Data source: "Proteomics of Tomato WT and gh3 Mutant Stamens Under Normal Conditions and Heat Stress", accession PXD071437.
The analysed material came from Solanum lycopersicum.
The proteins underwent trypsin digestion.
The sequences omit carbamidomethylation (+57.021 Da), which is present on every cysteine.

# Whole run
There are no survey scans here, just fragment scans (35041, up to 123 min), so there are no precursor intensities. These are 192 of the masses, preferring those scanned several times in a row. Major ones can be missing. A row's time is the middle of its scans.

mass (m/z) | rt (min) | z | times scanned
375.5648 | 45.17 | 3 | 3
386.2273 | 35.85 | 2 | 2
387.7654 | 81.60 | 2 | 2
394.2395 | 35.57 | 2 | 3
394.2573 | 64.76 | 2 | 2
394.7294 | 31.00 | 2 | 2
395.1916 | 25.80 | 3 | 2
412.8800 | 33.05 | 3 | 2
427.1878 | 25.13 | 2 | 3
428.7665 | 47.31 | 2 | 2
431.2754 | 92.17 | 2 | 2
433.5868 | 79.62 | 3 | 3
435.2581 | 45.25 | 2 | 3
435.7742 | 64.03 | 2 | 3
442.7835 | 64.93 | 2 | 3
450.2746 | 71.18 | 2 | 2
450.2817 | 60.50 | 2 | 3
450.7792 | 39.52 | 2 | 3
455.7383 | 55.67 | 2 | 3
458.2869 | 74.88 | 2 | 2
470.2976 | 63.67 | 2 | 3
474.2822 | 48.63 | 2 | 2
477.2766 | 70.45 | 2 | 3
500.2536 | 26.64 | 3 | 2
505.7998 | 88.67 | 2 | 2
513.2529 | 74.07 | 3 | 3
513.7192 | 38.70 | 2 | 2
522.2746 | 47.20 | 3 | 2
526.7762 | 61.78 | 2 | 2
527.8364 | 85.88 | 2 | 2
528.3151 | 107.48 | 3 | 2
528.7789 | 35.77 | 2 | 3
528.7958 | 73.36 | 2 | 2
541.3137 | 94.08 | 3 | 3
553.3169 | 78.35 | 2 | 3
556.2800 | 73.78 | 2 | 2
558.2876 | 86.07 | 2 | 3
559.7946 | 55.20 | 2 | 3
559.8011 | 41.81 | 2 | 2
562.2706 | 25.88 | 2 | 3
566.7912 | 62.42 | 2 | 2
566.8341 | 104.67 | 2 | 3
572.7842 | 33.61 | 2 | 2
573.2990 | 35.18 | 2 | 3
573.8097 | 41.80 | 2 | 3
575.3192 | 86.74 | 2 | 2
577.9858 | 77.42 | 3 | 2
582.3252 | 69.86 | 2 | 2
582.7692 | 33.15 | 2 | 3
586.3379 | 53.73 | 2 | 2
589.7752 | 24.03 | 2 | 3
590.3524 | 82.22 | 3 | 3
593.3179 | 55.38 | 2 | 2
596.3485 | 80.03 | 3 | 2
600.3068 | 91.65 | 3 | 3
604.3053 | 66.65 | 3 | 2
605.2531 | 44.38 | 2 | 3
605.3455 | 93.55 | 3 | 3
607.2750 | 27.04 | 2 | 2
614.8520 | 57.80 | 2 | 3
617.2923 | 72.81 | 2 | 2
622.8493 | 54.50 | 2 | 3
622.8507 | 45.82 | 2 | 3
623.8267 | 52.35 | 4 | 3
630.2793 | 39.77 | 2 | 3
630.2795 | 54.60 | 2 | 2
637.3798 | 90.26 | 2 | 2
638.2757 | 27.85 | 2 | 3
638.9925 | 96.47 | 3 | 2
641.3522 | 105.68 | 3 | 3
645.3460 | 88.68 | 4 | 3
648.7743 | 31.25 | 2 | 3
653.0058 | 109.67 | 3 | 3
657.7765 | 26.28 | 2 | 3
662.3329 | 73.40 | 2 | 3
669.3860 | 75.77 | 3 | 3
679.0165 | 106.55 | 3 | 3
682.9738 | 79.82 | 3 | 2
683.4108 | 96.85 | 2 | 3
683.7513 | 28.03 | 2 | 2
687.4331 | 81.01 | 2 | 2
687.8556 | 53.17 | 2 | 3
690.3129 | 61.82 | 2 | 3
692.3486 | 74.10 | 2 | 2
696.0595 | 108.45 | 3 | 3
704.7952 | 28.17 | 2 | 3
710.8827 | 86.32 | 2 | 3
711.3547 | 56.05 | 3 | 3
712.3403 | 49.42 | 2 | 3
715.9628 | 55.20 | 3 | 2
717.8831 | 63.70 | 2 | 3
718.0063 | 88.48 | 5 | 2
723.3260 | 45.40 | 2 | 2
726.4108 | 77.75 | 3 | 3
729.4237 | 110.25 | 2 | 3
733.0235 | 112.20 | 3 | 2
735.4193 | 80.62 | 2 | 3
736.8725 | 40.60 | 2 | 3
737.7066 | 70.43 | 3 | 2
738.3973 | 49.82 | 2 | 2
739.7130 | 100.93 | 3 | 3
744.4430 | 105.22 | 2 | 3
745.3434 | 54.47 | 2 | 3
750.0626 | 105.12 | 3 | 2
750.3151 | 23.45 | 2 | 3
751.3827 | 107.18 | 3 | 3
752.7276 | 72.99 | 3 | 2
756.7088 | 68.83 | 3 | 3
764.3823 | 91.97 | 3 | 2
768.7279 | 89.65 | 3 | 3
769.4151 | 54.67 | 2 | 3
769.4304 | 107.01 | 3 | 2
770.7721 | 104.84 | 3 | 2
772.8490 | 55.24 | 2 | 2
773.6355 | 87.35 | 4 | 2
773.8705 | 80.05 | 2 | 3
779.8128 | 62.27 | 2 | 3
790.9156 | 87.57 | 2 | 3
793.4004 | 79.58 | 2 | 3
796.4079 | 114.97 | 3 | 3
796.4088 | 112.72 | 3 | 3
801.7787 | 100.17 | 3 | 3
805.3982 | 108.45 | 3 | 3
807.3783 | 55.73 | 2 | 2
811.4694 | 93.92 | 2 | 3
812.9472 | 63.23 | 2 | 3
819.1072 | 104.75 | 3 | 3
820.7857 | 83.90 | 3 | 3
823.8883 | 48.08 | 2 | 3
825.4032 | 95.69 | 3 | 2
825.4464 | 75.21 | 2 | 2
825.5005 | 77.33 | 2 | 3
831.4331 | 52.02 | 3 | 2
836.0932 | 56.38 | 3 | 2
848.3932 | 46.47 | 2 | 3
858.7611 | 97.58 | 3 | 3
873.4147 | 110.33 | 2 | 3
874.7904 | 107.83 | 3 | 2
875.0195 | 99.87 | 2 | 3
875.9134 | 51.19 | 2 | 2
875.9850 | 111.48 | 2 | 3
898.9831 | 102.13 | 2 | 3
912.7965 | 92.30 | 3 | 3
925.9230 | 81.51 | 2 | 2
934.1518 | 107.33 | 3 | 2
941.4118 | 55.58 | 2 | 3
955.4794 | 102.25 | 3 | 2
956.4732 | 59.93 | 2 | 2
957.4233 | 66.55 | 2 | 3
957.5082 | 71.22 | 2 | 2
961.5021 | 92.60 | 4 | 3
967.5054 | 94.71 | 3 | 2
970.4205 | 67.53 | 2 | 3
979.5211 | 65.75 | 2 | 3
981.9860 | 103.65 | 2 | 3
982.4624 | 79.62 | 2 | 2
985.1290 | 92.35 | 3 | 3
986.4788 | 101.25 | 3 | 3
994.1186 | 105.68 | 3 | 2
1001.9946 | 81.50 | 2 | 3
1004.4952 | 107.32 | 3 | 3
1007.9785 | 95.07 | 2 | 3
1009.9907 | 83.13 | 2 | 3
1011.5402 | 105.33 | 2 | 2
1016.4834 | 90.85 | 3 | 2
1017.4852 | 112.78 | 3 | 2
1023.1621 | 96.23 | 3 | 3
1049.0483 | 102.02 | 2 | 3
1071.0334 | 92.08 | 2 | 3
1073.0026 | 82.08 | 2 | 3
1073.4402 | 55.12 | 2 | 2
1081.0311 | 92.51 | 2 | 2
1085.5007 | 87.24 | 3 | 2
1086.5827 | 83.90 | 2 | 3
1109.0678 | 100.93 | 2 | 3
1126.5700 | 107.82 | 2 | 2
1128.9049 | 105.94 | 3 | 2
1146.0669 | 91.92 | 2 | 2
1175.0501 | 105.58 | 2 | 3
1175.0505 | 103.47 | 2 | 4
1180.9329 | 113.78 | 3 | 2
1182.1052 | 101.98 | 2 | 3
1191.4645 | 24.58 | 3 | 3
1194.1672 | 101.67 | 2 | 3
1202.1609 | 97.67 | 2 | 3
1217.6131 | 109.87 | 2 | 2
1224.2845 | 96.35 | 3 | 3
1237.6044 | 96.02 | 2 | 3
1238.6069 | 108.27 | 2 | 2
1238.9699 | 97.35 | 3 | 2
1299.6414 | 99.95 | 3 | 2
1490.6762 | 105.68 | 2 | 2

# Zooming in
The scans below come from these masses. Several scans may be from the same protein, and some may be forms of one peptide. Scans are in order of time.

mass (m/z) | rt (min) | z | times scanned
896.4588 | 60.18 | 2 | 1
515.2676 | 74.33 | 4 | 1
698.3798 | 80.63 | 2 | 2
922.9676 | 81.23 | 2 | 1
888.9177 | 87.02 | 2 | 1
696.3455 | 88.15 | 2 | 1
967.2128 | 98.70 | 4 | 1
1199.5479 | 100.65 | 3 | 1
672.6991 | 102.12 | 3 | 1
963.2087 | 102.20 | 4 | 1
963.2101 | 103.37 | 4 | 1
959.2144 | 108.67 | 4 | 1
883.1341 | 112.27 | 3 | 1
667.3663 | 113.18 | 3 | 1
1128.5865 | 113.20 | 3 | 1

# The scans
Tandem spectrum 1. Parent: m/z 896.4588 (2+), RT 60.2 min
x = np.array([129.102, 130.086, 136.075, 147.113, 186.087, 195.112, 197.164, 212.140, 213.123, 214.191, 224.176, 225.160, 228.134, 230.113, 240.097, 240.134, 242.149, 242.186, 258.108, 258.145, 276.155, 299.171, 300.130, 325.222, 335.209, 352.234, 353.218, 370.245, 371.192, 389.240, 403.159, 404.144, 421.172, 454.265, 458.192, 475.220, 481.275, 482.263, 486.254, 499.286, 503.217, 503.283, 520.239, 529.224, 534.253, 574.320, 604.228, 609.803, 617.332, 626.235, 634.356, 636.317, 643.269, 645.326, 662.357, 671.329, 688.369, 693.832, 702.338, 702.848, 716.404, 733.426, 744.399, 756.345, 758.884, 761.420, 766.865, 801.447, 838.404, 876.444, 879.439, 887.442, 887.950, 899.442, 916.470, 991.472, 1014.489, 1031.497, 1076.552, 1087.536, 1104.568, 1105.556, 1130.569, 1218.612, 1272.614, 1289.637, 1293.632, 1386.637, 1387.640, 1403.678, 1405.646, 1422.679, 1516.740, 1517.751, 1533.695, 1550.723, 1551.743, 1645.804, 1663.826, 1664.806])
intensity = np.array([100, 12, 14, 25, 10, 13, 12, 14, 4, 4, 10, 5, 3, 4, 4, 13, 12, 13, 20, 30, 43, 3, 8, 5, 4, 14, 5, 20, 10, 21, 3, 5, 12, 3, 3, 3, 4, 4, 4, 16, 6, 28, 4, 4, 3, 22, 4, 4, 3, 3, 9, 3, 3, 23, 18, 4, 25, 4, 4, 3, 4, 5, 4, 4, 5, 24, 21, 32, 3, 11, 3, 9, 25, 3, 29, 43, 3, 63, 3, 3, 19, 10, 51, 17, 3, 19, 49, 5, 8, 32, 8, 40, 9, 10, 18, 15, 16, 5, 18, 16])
Candidate sequences: {"KLQEYVDDLNANIEK": 0.99}
Peak annotations: 129.102 y1-H2O; 1031.497 y9; 1130.569 y10; 1293.632 y11; 276.155 y2; 991.472 b8; 1422.679 y12; 801.447 y7; 1403.678 b12; 258.145 y2-H2O; 916.470 y8; 503.283 y4; 688.369 y6; 147.113 y1; 887.950 precursor-NH3^2; 761.420 b6; 645.326 b11^2; 574.320 y5; 389.240 y3; 766.865 y13-H2O^2; 370.245 b3; 258.108 QE internal; 1104.568 b9; 1289.637 b11; 1663.826 y14; 662.357 b5; 1533.695 y13-NH3; 1218.612 b10; 499.286 b4; 1550.723 y13; 136.075 Imm-Y; 352.234 b3-H2O; 242.186 b2; 242.149 LQ internal; 421.172 QEY internal; 130.086 y1-NH3; 876.444 b7; 371.192 LQE internal; 186.087 NA internal; 224.176 b2-H2O; 634.356 a5; 887.442 precursor-H2O^2; 300.130 NAN internal; 1387.640 b12-NH3 13C; 1405.646 y12-NH3; 1386.637 b12-NH3; 758.884 b13^2; 353.218 b3-NH3; 733.426 a6; 225.160 b2-NH3; 1645.804 b14; 520.239 QEYV internal; 744.399 b6-NH3; 609.803 b10^2; 486.254 y4-NH3; 671.329 y6-NH3; 240.097 QE-H2O internal; 230.113 QE-CO internal; 693.832 b12-NH3^2; 482.263 b4-NH3; 702.338 b12^2; 481.275 b4-H2O; 214.191 a2; 534.253 LQEY internal; 403.159 QEY-H2O internal; 228.134 LN internal; 1014.489 y9-NH3; 1087.536 b9-NH3; 458.192 DDLN internal; 1272.614 b11-NH3; 899.442 y8-NH3; 636.317 b11-H2O^2; 299.171 LNA internal

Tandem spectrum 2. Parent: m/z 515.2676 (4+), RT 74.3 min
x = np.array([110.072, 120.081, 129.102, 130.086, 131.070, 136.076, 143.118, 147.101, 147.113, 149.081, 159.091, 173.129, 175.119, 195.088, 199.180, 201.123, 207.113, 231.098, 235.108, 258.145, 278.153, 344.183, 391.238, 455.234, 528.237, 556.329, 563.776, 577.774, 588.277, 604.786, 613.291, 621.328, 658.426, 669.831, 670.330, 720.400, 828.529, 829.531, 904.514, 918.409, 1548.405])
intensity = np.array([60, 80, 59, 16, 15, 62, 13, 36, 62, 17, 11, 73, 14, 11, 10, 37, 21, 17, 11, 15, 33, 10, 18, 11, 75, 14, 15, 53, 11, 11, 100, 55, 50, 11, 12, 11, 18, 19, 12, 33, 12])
Candidate sequences: {"GRGTTDCLGHVALVTELMK": 0.99}
Peak annotations: 613.291 b12^2; 528.237 b10^2; 173.129 VT-CO internal; 147.113 y1; 110.072 Imm-H; 129.102 y1-H2O; 621.328 y5; 577.774 b11^2; 201.123 VT internal; 278.153 y2; 918.409 b9; 391.238 y3; 231.098 TE internal; 130.086 y1-NH3; 904.514 y8; 670.330 b13^2 13C; 720.400 y6; 455.234 b5-H2O; 669.831 b13^2; 195.088 GH internal; 588.277 b6; 344.183 TEL internal

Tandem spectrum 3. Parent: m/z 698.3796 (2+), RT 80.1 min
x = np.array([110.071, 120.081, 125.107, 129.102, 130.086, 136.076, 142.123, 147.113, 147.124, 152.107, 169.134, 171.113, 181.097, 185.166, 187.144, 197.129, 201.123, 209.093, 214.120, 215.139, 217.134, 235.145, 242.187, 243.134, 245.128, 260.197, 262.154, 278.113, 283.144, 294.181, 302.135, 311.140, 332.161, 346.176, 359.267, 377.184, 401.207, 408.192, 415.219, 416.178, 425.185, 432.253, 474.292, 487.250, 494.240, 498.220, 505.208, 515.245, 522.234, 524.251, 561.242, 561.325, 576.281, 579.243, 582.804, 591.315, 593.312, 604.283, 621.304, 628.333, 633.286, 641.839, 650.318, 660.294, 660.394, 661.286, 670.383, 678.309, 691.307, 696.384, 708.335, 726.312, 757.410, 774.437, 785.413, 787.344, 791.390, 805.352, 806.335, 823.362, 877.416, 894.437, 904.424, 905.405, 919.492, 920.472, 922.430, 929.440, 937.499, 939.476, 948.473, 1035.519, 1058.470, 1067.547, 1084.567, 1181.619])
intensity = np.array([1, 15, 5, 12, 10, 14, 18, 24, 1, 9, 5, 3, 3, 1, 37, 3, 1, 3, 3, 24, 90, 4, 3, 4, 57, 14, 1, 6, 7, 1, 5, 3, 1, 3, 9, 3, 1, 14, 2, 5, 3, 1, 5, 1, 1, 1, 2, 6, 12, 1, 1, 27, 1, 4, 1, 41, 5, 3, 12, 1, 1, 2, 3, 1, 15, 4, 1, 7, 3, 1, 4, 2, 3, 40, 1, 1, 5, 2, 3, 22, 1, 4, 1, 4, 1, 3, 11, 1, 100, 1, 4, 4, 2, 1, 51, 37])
Candidate sequences: {"LTPFYNVSDVIK": 0.99}
Peak annotations: 937.499 y8; 217.134 PF-CO internal; 245.128 PF internal; 1084.567 y9; 591.315 y10^2; 774.437 y7; 187.144 a2; 1181.619 y10; 561.325 y5; 147.113 y1; 215.139 b2; 660.394 y6; 120.081 Imm-F; 260.197 y2; 136.076 Imm-Y; 408.192 PFY internal; 522.234 PFYN internal; 129.102 y1-H2O; 621.304 PFYNV internal; 130.086 y1-NH3; 359.267 y3; 283.144 FY-CO internal; 278.113 YN internal; 474.292 y4; 416.178 NVSD internal; 302.135 VSD internal; 708.335 PFYNVS internal; 377.184 YNV internal; 757.410 y7-NH3; 214.120 NV internal; 920.472 y8-NH3; 425.185 FYN internal; 311.140 FY internal; 242.187 y2-H2O; 197.129 b2-H2O; 346.176 TPF internal; 415.219 SDVI internal; 641.839 y11^2; 294.181 b3-H2O; 1067.547 y9-NH3; 919.492 y8-H2O; 582.804 y10-NH3^2; 524.251 FYNV internal

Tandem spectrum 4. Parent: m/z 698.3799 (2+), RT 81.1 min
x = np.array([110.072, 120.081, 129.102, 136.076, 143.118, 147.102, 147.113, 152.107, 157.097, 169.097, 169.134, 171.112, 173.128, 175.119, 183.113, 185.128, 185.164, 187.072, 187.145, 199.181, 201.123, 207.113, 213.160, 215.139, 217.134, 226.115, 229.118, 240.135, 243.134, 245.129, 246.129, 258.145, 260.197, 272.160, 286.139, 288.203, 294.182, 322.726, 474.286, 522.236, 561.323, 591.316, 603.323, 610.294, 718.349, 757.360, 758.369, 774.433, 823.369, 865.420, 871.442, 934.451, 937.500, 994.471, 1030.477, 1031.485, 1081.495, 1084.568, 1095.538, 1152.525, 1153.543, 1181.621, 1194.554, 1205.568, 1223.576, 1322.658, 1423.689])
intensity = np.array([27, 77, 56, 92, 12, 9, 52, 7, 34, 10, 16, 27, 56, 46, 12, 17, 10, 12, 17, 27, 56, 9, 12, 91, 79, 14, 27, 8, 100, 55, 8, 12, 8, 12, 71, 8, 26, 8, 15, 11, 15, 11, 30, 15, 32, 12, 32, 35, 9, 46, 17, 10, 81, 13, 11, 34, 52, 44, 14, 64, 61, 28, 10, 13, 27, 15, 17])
Same precursor as scan 3. Shared peaks include scan 3's y1, y2, y5, y7, y8, y9, y10 and y10^2.
Candidate sequences: {"LTPFYNVSDVIK": 0.99}
Peak annotations: 136.076 Imm-Y; 215.139 b2; 937.500 y8; 120.081 Imm-F; 129.102 y1-H2O; 147.113 y1; 1084.568 y9; 774.433 y7; 718.349 b6-H2O; 1181.621 y10; 294.182 b3-H2O; 187.145 a2; 561.323 y5; 522.236 PFYN internal; 591.316 y10^2; 260.197 y2

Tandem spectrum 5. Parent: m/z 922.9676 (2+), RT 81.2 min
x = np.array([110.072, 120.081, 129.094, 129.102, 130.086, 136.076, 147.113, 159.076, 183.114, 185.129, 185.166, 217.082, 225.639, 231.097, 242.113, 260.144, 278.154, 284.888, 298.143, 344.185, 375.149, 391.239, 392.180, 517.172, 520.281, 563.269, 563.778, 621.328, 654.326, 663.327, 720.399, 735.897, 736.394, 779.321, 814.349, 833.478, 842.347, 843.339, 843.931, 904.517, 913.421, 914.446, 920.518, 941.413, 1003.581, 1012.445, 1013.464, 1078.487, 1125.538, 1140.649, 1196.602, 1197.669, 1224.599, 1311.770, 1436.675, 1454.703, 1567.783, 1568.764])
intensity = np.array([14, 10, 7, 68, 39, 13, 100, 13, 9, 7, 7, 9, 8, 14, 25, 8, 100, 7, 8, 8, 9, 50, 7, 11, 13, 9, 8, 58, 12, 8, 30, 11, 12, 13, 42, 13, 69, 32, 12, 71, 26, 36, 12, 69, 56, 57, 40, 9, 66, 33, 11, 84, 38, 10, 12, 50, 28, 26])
Relative to scan 2, this peptide measures about 213.12 Da lighter. Shared peaks include that scan's y1, y2, y3, y5, y6 and y8. Shifted by that mass, divided by the ion's charge: that scan's b6 to 375.149 (b4 here), b13^2 to 563.269 (b11^2 here).
Candidate sequences: {"GTTDCLGHVALVTELMK": 0.99}
Peak annotations: 147.113 y1; 278.154 y2; 1197.669 y11; 904.517 y8; 842.347 b8; 941.413 b9; 129.102 y1-H2O; 1125.538 b11; 621.328 y5; 1012.445 b10; 1003.581 y9; 391.239 y3; 1454.703 b14; 814.349 a8; 130.086 y1-NH3; 1224.599 b12; 914.446 precursor-NH3^2; 1140.649 y10; 720.399 y6; 1567.783 b15; 913.421 a9; 1568.764 y14-NH3; 242.113 b3-H2O; 231.097 TE internal; 110.072 Imm-H; 520.281 y4; 159.076 b2; 833.478 y7; 843.931 y15^2; 654.326 b13-H2O^2; 736.394 y13^2 13C; 1436.675 b14-H2O; 1196.602 a12; 517.172 b5-H2O; 735.897 y13^2; 217.082 TD internal; 563.269 b11^2; 375.149 b4; 663.327 b13^2; 260.144 y2-H2O; 185.129 AL internal

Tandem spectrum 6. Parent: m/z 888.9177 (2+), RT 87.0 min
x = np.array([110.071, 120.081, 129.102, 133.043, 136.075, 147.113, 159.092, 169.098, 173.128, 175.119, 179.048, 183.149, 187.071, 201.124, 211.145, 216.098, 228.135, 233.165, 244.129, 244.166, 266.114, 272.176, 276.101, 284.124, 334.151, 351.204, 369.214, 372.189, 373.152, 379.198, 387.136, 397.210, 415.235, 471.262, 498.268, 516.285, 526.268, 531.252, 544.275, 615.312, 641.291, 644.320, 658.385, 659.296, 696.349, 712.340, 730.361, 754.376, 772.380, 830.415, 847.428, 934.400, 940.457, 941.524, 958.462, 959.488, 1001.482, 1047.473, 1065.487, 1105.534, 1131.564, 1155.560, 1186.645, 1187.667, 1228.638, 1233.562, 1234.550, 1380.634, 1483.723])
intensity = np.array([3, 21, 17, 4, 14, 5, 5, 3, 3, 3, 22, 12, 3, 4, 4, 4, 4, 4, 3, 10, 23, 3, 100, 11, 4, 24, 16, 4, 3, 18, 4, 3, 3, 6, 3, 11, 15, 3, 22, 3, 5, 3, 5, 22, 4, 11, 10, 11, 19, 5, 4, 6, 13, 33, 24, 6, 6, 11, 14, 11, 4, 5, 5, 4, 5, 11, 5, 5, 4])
Candidate sequences: {"EGPLFWIDTADKQPC": 0.99}
Peak annotations: 276.101 y2; 958.462 b8; 266.114 b3-H2O; 179.048 y1; 544.275 b5; 120.081 Imm-F; 379.198 b4-H2O; 369.214 a4; 526.268 b5-H2O; 940.457 b8-H2O; 183.149 PL-CO internal; 516.285 a5; 284.124 b3; 1233.562 y10; 1047.473 y9; 712.340 b6-H2O; 730.361 b6; 934.400 y8; 1380.634 y11; 159.092 Imm-W; 1483.723 b13-H2O; 372.189 DKQ internal; 133.043 Imm-C(cam); 211.145 PL internal; 387.136 y3-NH3; 187.071 b2; 397.210 b4; 415.235 GPLF internal; 244.129 DK internal

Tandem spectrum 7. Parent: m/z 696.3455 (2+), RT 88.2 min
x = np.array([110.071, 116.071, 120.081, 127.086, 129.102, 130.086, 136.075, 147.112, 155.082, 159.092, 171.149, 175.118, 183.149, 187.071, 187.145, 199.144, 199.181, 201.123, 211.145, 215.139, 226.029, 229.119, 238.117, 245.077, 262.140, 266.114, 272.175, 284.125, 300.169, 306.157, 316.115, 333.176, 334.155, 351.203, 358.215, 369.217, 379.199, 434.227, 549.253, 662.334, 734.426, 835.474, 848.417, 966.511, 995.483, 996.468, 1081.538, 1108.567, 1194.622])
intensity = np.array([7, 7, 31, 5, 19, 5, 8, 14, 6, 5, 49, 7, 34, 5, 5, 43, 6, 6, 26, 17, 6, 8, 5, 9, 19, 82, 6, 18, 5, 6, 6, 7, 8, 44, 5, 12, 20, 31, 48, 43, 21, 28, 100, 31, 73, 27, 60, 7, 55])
Compared with scan 6, this peptide measures about 385.14 Da lighter. The peaks in common include that scan's b2 and b3. Shifted by that mass: scan 6's y8 to 549.253 (y5 here), y9 to 662.334 (y6 here), y10 to 848.417 (y7 here), y11 to 995.483 (y8 here).
Candidate sequences: {"EGPLFWIDTADK": 0.99}
Peak annotations: 848.417 y7; 266.114 b3-H2O; 995.483 y8; 549.253 y5; 662.334 y6; 183.149 PL-CO internal; 120.081 Imm-F; 434.227 y4; 211.145 PL internal; 379.199 b4-H2O; 129.102 y1-H2O; 262.140 y2; 284.125 b3; 147.112 y1; 229.119 ID internal; 334.155 FW internal; 1108.567 y9; 333.176 y3; 155.082 GP internal; 272.175 WI-CO internal; 201.123 ID-CO internal; 130.086 y1-NH3; 187.071 b2; 159.092 Imm-W; 300.169 WI internal; 358.215 PLF internal; 127.086 GP-CO internal
Likely interfering peptide: VVLDMTTLTIMR, charge 2, m/z 696.88; its peaks: 175.118 y1; 199.144 b2; 306.157 y2; 734.426 y6; 835.474 y7; 966.511 y8; 1081.538 y9; 1194.622 y10

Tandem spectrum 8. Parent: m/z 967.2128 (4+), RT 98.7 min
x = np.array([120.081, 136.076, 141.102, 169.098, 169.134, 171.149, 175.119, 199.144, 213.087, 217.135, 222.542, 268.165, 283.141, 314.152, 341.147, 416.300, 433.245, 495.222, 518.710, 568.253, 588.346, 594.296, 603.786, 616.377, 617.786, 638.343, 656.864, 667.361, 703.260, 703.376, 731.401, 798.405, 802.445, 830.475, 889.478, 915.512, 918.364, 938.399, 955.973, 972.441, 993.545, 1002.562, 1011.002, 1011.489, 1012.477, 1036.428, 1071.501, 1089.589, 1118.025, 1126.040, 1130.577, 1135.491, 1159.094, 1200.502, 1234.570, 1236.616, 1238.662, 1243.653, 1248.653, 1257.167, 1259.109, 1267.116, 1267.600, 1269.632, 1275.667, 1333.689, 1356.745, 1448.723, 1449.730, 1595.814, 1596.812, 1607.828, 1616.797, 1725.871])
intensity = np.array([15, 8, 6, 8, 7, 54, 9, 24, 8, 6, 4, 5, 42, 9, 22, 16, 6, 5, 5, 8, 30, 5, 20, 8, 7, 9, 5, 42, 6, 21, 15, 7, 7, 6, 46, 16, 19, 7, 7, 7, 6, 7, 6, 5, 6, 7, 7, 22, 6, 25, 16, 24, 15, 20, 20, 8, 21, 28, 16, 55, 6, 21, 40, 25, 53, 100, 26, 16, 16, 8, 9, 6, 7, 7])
Candidate sequences: {"VVSFVGM(+15.99)HM(+15.99)DVVPANPDQWEFDPFSLSVDGDKLR": 0.99}
Peak annotations: 1333.689 y12; 171.149 a2; 889.478 y8; 283.141 PAN internal; 667.361 y12^2; 588.346 y5; 1126.040 y19^2; 1269.632 b12-CH4SO; 1135.491 b10; 199.144 b2; 341.147 PDQ internal; 1089.589 y10; 1267.116 y22^2; 703.376 y6; 1234.570 b11; 416.300 y3; 1449.730 y13 13C; 1448.723 y13; 120.081 Imm-F; 1596.812 y14 13C; 175.119 y1; 1595.814 y14; 213.087 PD internal; 568.253 b10^2; 169.098 PA internal; 955.973 y16^2; 798.405 y14^2; 802.445 y7; 1002.562 y9; 1071.501 b19^2; 617.786 b11^2; 433.245 b4; 141.102 PA-CO internal; 1011.002 y17-H2O^2; 1011.489 y17-NH3^2; 268.165 b3-H2O; 495.222 PANPD internal

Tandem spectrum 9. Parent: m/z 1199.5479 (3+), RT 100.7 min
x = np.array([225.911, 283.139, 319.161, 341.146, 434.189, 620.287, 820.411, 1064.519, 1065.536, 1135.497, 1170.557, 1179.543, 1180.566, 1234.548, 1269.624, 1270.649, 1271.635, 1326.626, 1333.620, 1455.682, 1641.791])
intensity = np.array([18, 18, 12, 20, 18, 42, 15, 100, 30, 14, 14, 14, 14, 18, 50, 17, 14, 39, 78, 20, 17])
Compared with scan 8, this peptide measures about 269.20 Da lighter. Shared peaks include that scan's b10 and b11. Moved by the same mass: scan 8's y8 to 620.287 (y6 here), y13 to 1179.543 (y11 here), y14 to 1326.626 (y12 here).
Candidate sequences: {"VVSFVGM(+15.99)HM(+15.99)DVVPANPDQWEFDPFSLSVDGDK": 0.90}
Peak annotations: 1064.519 y10; 1333.620 b12; 1269.624 b12-CH4SO; 620.287 y6; 1326.626 y12; 1455.682 y13; 341.146 PDQ internal; 1234.548 b11; 434.189 y4; 283.139 PAN internal; 820.411 y8; 1179.543 y11; 1135.497 b10; 1170.557 b11-CH4SO; 319.161 y3

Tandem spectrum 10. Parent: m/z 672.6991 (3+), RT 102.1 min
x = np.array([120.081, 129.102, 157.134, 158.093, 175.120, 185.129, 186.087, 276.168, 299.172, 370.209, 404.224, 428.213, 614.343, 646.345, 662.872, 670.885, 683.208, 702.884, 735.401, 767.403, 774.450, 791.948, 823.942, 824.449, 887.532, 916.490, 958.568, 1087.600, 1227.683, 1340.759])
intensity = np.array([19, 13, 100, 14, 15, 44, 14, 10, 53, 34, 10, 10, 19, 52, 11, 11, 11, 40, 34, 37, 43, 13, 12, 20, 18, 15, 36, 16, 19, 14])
Candidate sequences: {"AINALELGM(+15.99)EALKEIQTR": 0.99}
Peak annotations: 157.134 a2; 299.172 b3; 646.345 y5; 185.129 b2; 774.450 y6; 702.884 y12^2; 767.403 y13^2; 958.568 y8; 735.401 y13-CH4SO^2; 370.209 b4; 824.449 y14^2 13C; 887.532 y7; 1087.600 y9; 175.120 y1; 916.490 y16^2; 158.093 y1-NH3; 186.087 NA internal; 1340.759 y12-CH4SO; 791.948 y14-CH4SO^2; 823.942 y14^2; 670.885 y12-CH4SO^2; 404.224 y3; 428.213 NALE internal; 276.168 y2

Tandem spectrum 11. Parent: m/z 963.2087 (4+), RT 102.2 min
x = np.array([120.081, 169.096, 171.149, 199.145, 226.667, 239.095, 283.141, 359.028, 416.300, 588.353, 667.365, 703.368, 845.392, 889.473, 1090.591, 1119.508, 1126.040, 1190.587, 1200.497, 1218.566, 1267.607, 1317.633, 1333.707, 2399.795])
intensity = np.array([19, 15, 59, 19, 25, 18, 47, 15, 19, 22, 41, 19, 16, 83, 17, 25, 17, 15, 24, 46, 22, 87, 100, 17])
Compared with scan 8, this peptide measures about 16.02 Da lighter. Shared peaks include that scan's b2, y3, y5, y6, y8, y12, y12^2 and y19^2. Moved by the same mass: scan 8's b11 to 1218.566.
Candidate sequences: {"VVSFVGM(+15.99)HMDVVPANPDQWEFDPFSLSVDGDKLR": 0.50, "VVSFVGMHM(+15.99)DVVPANPDQWEFDPFSLSVDGDKLR": 0.40}
Peak annotations, assuming the first: 1333.707 y12; 1317.633 b12; 889.473 y8; 171.149 a2; 283.141 PAN internal; 1218.566 b11; 667.365 y12^2; 1119.508 b10; 588.353 y5; 703.368 y6; 120.081 Imm-F; 199.145 b2; 416.300 y3; 1126.040 y19^2; 169.096 PA internal

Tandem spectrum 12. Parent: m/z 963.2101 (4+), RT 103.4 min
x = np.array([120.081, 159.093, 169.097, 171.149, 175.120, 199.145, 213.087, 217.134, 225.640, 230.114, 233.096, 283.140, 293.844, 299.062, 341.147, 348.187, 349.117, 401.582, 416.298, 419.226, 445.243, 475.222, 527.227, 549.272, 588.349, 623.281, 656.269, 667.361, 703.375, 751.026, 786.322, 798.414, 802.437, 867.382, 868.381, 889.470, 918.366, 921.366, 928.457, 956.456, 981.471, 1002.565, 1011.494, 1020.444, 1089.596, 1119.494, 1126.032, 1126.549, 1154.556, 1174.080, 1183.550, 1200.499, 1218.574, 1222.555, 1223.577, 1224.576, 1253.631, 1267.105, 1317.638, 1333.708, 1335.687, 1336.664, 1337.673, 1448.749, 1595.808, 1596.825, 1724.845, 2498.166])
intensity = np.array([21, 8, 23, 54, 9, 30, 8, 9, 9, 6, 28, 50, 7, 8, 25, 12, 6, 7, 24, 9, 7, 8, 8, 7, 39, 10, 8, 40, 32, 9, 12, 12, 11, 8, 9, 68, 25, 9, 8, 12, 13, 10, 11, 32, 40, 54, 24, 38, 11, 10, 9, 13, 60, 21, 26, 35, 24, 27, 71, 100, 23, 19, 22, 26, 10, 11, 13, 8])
Relative to scan 8, this peptide measures about 16.01 Da lighter. The peaks in common include scan 8's y10, y12, y12^2, y13, y14, y14^2, y19^2 and y22^2. Moved by the same mass: that scan's b10 to 1119.494, b11 to 1218.574.
Candidate sequences: {"VVSFVGM(+15.99)HMDVVPANPDQWEFDPFSLSVDGDKLR": 0.60, "VVSFVGMHM(+15.99)DVVPANPDQWEFDPFSLSVDGDKLR": 0.40}
Peak annotations, assuming the first: 1333.708 y12; 1317.638 b12; 889.470 y8; 1218.574 b11; 171.149 a2; 1119.494 b10; 283.140 PAN internal; 1089.596 y10; 667.361 y12^2; 588.349 y5; 703.375 y6; 199.145 b2; 1267.105 y22^2; 1448.749 y13; 341.147 PDQ internal; 1126.032 y19^2; 1253.631 b12-CH4SO; 416.298 y3; 169.097 PA internal; 120.081 Imm-F; 1724.845 y15; 798.414 y14^2; 1596.825 y14 13C; 802.437 y7; 1011.494 y17-NH3^2; 623.281 PANPDQ internal; 1002.565 y9; 1595.808 y14; 175.120 y1; 751.026 y19^3; 213.087 PD internal; 527.227 PDQW internal; 159.093 Imm-W; 656.269 PDQWE internal; 445.243 y8^2
Likely interfering peptide: TMLELLNQLDGFEASNK, charge 2, m/z 961.98; its peaks: 233.096 b2; 348.187 y3; 419.226 y4; 475.222 b4; 867.382 y8

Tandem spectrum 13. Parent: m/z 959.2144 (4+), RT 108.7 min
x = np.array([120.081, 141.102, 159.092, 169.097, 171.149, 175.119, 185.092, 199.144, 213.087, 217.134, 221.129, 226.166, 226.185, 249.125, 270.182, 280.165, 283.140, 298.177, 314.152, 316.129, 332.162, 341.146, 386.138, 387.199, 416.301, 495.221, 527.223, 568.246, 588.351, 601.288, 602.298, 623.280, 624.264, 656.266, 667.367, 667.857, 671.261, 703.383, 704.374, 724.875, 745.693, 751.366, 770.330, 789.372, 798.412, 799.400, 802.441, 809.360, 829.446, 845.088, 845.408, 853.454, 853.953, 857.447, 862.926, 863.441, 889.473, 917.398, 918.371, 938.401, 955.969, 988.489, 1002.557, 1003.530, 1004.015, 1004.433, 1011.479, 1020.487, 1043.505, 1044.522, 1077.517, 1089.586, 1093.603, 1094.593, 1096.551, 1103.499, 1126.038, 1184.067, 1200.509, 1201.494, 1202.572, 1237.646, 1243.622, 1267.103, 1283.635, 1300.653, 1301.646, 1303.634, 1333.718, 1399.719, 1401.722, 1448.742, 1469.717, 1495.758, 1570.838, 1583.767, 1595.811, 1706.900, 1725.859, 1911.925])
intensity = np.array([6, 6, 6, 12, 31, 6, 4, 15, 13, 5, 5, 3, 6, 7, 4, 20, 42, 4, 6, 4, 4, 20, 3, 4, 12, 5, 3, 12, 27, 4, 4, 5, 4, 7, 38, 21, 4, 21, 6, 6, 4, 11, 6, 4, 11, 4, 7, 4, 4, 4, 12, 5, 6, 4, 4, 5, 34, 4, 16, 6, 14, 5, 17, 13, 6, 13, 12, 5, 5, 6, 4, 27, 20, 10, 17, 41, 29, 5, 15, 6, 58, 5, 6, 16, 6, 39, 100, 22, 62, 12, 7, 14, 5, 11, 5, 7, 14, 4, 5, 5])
Relative to scan 8, the neutral mass is about 31.99 Da lighter. Shared peaks include scan 8's y12, y12^2, y13, y14, y14^2, y16^2, y19^2 and y22^2. Moved by the same mass: scan 8's b10 to 1103.499, b11 to 1202.572.
Candidate sequences: {"VVSFVGMHMDVVPANPDQWEFDPFSLSVDGDKLR": 0.99}
Peak annotations: 1301.646 b12; 1333.718 y12; 1202.572 b11; 283.140 PAN internal; 1103.499 b10; 667.367 y12^2; 889.473 y8; 171.149 a2; 1126.038 y19^2; 1089.586 y10; 588.351 y5; 703.383 y6; 341.146 PDQ internal; 1002.557 y9; 1267.103 y22^2; 199.144 b2; 1448.742 y13; 955.969 y16^2; 1595.811 y14; 213.087 PD internal; 1011.479 y17-NH3^2; 416.301 y3; 169.097 PA internal; 798.412 y14^2; 802.441 y7; 1583.767 b15; 656.266 PDQWE internal; 1283.635 b12-H2O; 120.081 Imm-F; 314.152 PFS-H2O internal; 159.092 Imm-W; 141.102 PA-CO internal; 724.875 y13^2; 175.119 y1; 495.221 PANPD internal; 988.489 b9; 623.280 PANPDQ internal; 1469.717 b14; 845.088 y22^3; 1077.517 y18^2; 332.162 PFS internal; 829.446 a8; 185.092 PD-CO internal; 316.129 WE internal; 862.926 y15^2; 857.447 b8; 527.223 PDQW internal

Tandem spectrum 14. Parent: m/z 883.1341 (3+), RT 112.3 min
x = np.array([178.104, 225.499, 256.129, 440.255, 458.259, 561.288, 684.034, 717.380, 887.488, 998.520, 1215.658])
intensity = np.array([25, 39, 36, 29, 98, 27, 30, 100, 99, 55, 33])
Candidate sequences: {"SSVIAIFIASEENASIQGIGVDALDK": 0.60, "something unlisted": 0.40}
Peak annotations: 717.380 y7; 887.488 y9; 458.259 b5; 998.520 y10-NH3; 256.129 b3-H2O; 1215.658 y12; 440.255 b5-H2O; 561.288 y5

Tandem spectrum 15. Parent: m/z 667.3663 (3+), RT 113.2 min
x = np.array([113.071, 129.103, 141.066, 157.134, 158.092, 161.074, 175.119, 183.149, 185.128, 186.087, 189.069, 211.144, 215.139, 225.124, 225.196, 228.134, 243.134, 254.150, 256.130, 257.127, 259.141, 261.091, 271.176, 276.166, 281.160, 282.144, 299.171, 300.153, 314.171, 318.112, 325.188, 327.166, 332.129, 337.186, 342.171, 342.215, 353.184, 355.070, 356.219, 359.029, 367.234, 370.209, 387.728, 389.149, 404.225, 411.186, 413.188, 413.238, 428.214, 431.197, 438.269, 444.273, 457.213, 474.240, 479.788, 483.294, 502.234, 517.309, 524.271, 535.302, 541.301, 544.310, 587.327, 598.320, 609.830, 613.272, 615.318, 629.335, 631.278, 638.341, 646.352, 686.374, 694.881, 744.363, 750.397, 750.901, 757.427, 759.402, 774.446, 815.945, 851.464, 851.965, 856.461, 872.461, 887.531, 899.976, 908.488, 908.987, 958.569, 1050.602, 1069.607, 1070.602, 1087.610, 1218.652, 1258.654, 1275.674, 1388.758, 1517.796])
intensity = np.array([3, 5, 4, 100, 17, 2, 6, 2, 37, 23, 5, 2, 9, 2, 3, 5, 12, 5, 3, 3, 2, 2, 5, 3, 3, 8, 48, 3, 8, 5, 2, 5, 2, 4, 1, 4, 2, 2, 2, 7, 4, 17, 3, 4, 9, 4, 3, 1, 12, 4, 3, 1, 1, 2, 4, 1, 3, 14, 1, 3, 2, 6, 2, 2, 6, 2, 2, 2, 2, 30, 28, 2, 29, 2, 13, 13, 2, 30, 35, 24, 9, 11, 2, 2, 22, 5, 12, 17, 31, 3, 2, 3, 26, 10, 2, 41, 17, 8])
Compared with scan 10, this peptide measures about 16.00 Da lighter. Shared peaks include that scan's y1, y2, y3, y5, y6, y7, y8 and y9. Moved by the same mass, divided by the ion's charge: scan 10's y12^2 to 694.881, y13^2 to 759.402, y14^2 to 815.945, y16^2 to 908.488.
Candidate sequences: {"AINALELGMEALKEIQTR": 0.99}
Peak annotations: 157.134 a2; 299.171 b3; 1275.674 y11; 185.128 b2; 774.446 y6; 958.569 y8; 638.341 y11^2; 759.402 y13^2; 694.881 y12^2; 646.352 y5; 1087.610 y9; 815.945 y14^2; 186.087 NA internal; 887.531 y7; 370.209 b4; 908.987 y16^2 13C; 1388.758 y12; 158.092 y1-NH3; 517.309 y4; 750.901 y13-H2O^2 13C; 750.397 y13-H2O^2; 243.134 LE internal; 908.488 y16^2; 428.214 NALE internal; 851.965 y15^2 13C; 1218.652 y10; 404.225 y3; 851.464 y15^2; 215.139 LE-CO internal; 1517.796 y13; 282.144 b3-NH3; 314.171 ALE internal; 175.119 y1; 609.830 y10^2; 544.310 y9^2; 228.134 IN internal; 271.176 a3; 318.112 GME internal; 189.069 GM internal; 899.976 y16-NH3^2; 389.149 GMEA internal; 479.788 y8^2; 342.215 a4; 431.197 ELGM internal; 535.302 y9-H2O^2; 276.166 y2; 387.728 y6^2; 300.153 ELG internal; 1070.602 y9-H2O 13C; 281.160 b3-H2O; 161.074 GM-CO internal; 225.124 LE-H2O internal; 1258.654 y11-NH3; 353.184 b4-NH3; 356.219 LEL internal; 1069.607 y9-H2O; 261.091 ME internal; 332.129 MEA internal; 757.427 y6-NH3; 686.374 y12-NH3^2; 259.141 y2-NH3; 483.294 b5; 444.273 y7^2; 413.238 LELG internal

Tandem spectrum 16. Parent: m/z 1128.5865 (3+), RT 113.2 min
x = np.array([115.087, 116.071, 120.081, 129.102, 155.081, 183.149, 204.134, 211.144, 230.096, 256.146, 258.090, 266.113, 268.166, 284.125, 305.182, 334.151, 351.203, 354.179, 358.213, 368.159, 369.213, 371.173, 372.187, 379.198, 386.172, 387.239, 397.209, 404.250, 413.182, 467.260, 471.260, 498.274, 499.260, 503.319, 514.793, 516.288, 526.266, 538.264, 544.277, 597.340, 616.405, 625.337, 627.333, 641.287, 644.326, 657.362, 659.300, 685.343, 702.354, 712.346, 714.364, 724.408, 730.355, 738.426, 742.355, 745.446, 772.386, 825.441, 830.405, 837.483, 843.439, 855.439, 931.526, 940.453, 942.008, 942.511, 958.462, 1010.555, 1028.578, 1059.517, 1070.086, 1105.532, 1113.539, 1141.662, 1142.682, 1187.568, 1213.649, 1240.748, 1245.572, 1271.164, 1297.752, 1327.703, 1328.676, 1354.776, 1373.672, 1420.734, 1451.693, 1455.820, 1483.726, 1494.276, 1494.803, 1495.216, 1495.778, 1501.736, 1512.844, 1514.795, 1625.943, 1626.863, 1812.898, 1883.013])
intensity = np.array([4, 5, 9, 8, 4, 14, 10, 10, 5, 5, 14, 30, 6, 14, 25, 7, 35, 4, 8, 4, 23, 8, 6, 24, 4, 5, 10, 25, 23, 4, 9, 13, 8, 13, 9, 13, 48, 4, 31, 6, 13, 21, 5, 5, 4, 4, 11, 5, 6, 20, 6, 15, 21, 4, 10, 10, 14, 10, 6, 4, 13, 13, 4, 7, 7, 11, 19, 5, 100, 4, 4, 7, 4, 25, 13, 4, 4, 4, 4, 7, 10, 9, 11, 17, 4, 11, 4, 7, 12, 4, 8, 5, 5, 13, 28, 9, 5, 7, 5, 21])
Compared with scan 6, this peptide measures about 1606.92 Da heavier. Recurring here: scan 6's b3, b4, b5, b6 and b8. Moved by the same mass: that scan's y2 to 1883.013 (y18 here).
Candidate sequences: {"EGPLFWIDTADKQPCIGTGGVIPWELVVTGK": 0.99}
Peak annotations: 1028.578 y9; 526.266 b5-H2O; 544.277 b5; 266.113 b3-H2O; 1512.844 y15; 1141.662 y10; 305.182 y3; 404.250 y4; 379.198 b4-H2O; 413.182 PWE internal; 369.213 a4; 625.337 PWELV internal; 730.355 b6; 1883.013 y18; 712.346 b6-H2O; 958.462 b8; 1354.776 y13; 724.408 PWELVV internal; 183.149 PL-CO internal; 258.090 PC internal; 284.125 b3; 843.439 b7; 503.319 y5; 616.405 y6; 1501.736 b13; 1483.726 b13-H2O; 1420.734 y26^2; 942.511 y18^2 13C; 204.134 y2; 745.446 y7; 397.209 b4; 211.144 PL internal; 1297.752 y12; 514.793 y9^2; 1327.703 y25^2; 120.081 Imm-F; 129.102 y1-H2O; 371.173 PCI internal; 358.213 PLF internal; 1271.164 y24^2; 1455.820 y14; 940.453 b8-H2O; 942.008 y18^2; 268.166 GPL internal; 372.187 DKQ internal; 230.096 PC-CO internal; 1113.539 b21-NH3^2; 1070.086 y20^2; 931.526 y8; 1494.276 y27^2; 1059.517 b9; 1213.649 y23^2; 1373.672 b12; 155.081 GP internal; 1245.572 b11

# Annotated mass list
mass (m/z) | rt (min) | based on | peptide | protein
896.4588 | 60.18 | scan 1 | KLQEYVDDLNANIEK | Acetylornithine deacetylase (A0A3Q7HRC7)
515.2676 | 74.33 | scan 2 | GRGTTDCLGHVALVTELMK | Acetylornithine deacetylase (A0A3Q7HRC7)
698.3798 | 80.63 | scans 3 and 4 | LTPFYNVSDVIK | Acetylornithine deacetylase (A0A3Q7HRC7)
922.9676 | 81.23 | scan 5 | GTTDCLGHVALVTELMK | Acetylornithine deacetylase (A0A3Q7HRC7)
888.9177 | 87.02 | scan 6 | EGPLFWIDTADKQPC | Acetylornithine deacetylase (A0A3Q7HRC7)
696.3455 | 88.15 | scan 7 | EGPLFWIDTADK | Acetylornithine deacetylase (A0A3Q7HRC7)
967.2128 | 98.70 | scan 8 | VVSFVGM(+15.99)HM(+15.99)DVVPANPDQWEFDPFSLSVDGDKLR | Acetylornithine deacetylase (A0A3Q7HRC7)
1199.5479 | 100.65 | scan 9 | VVSFVGM(+15.99)HM(+15.99)DVVPANPDQWEFDPFSLSVDGDK | Acetylornithine deacetylase (A0A3Q7HRC7)
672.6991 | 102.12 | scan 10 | AINALELGM(+15.99)EALKEIQTR | Acetylornithine deacetylase (A0A3Q7HRC7)
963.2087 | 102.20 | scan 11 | VVSFVGM(+15.99)HMDVVPANPDQWEFDPFSLSVDGDKLR (site uncertain) | Acetylornithine deacetylase (A0A3Q7HRC7)
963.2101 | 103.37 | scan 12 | VVSFVGM(+15.99)HMDVVPANPDQWEFDPFSLSVDGDKLR (site uncertain) | Acetylornithine deacetylase (A0A3Q7HRC7)
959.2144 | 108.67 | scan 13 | VVSFVGMHMDVVPANPDQWEFDPFSLSVDGDKLR | Acetylornithine deacetylase (A0A3Q7HRC7)
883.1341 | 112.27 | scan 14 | SSVIAIFIASEENASIQGIGVDALDK (uncertain) | Acetylornithine deacetylase (A0A3Q7HRC7), if the peptide is right
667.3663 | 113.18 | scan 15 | AINALELGMEALKEIQTR | Acetylornithine deacetylase (A0A3Q7HRC7)
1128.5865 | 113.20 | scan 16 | EGPLFWIDTADKQPCIGTGGVIPWELVVTGK | Acetylornithine deacetylase (A0A3Q7HRC7)

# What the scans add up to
- Scans 1, 2, 3, 4, 5, 6, 7, 8, 9, 10, 11, 12, 13, 15 and 16: 10 peptides of Acetylornithine deacetylase (A0A3Q7HRC7). These scans cover residues 111-163, 208-238, 248-265 and 314-340 of its 459 residues. Scan 14 may belong here too.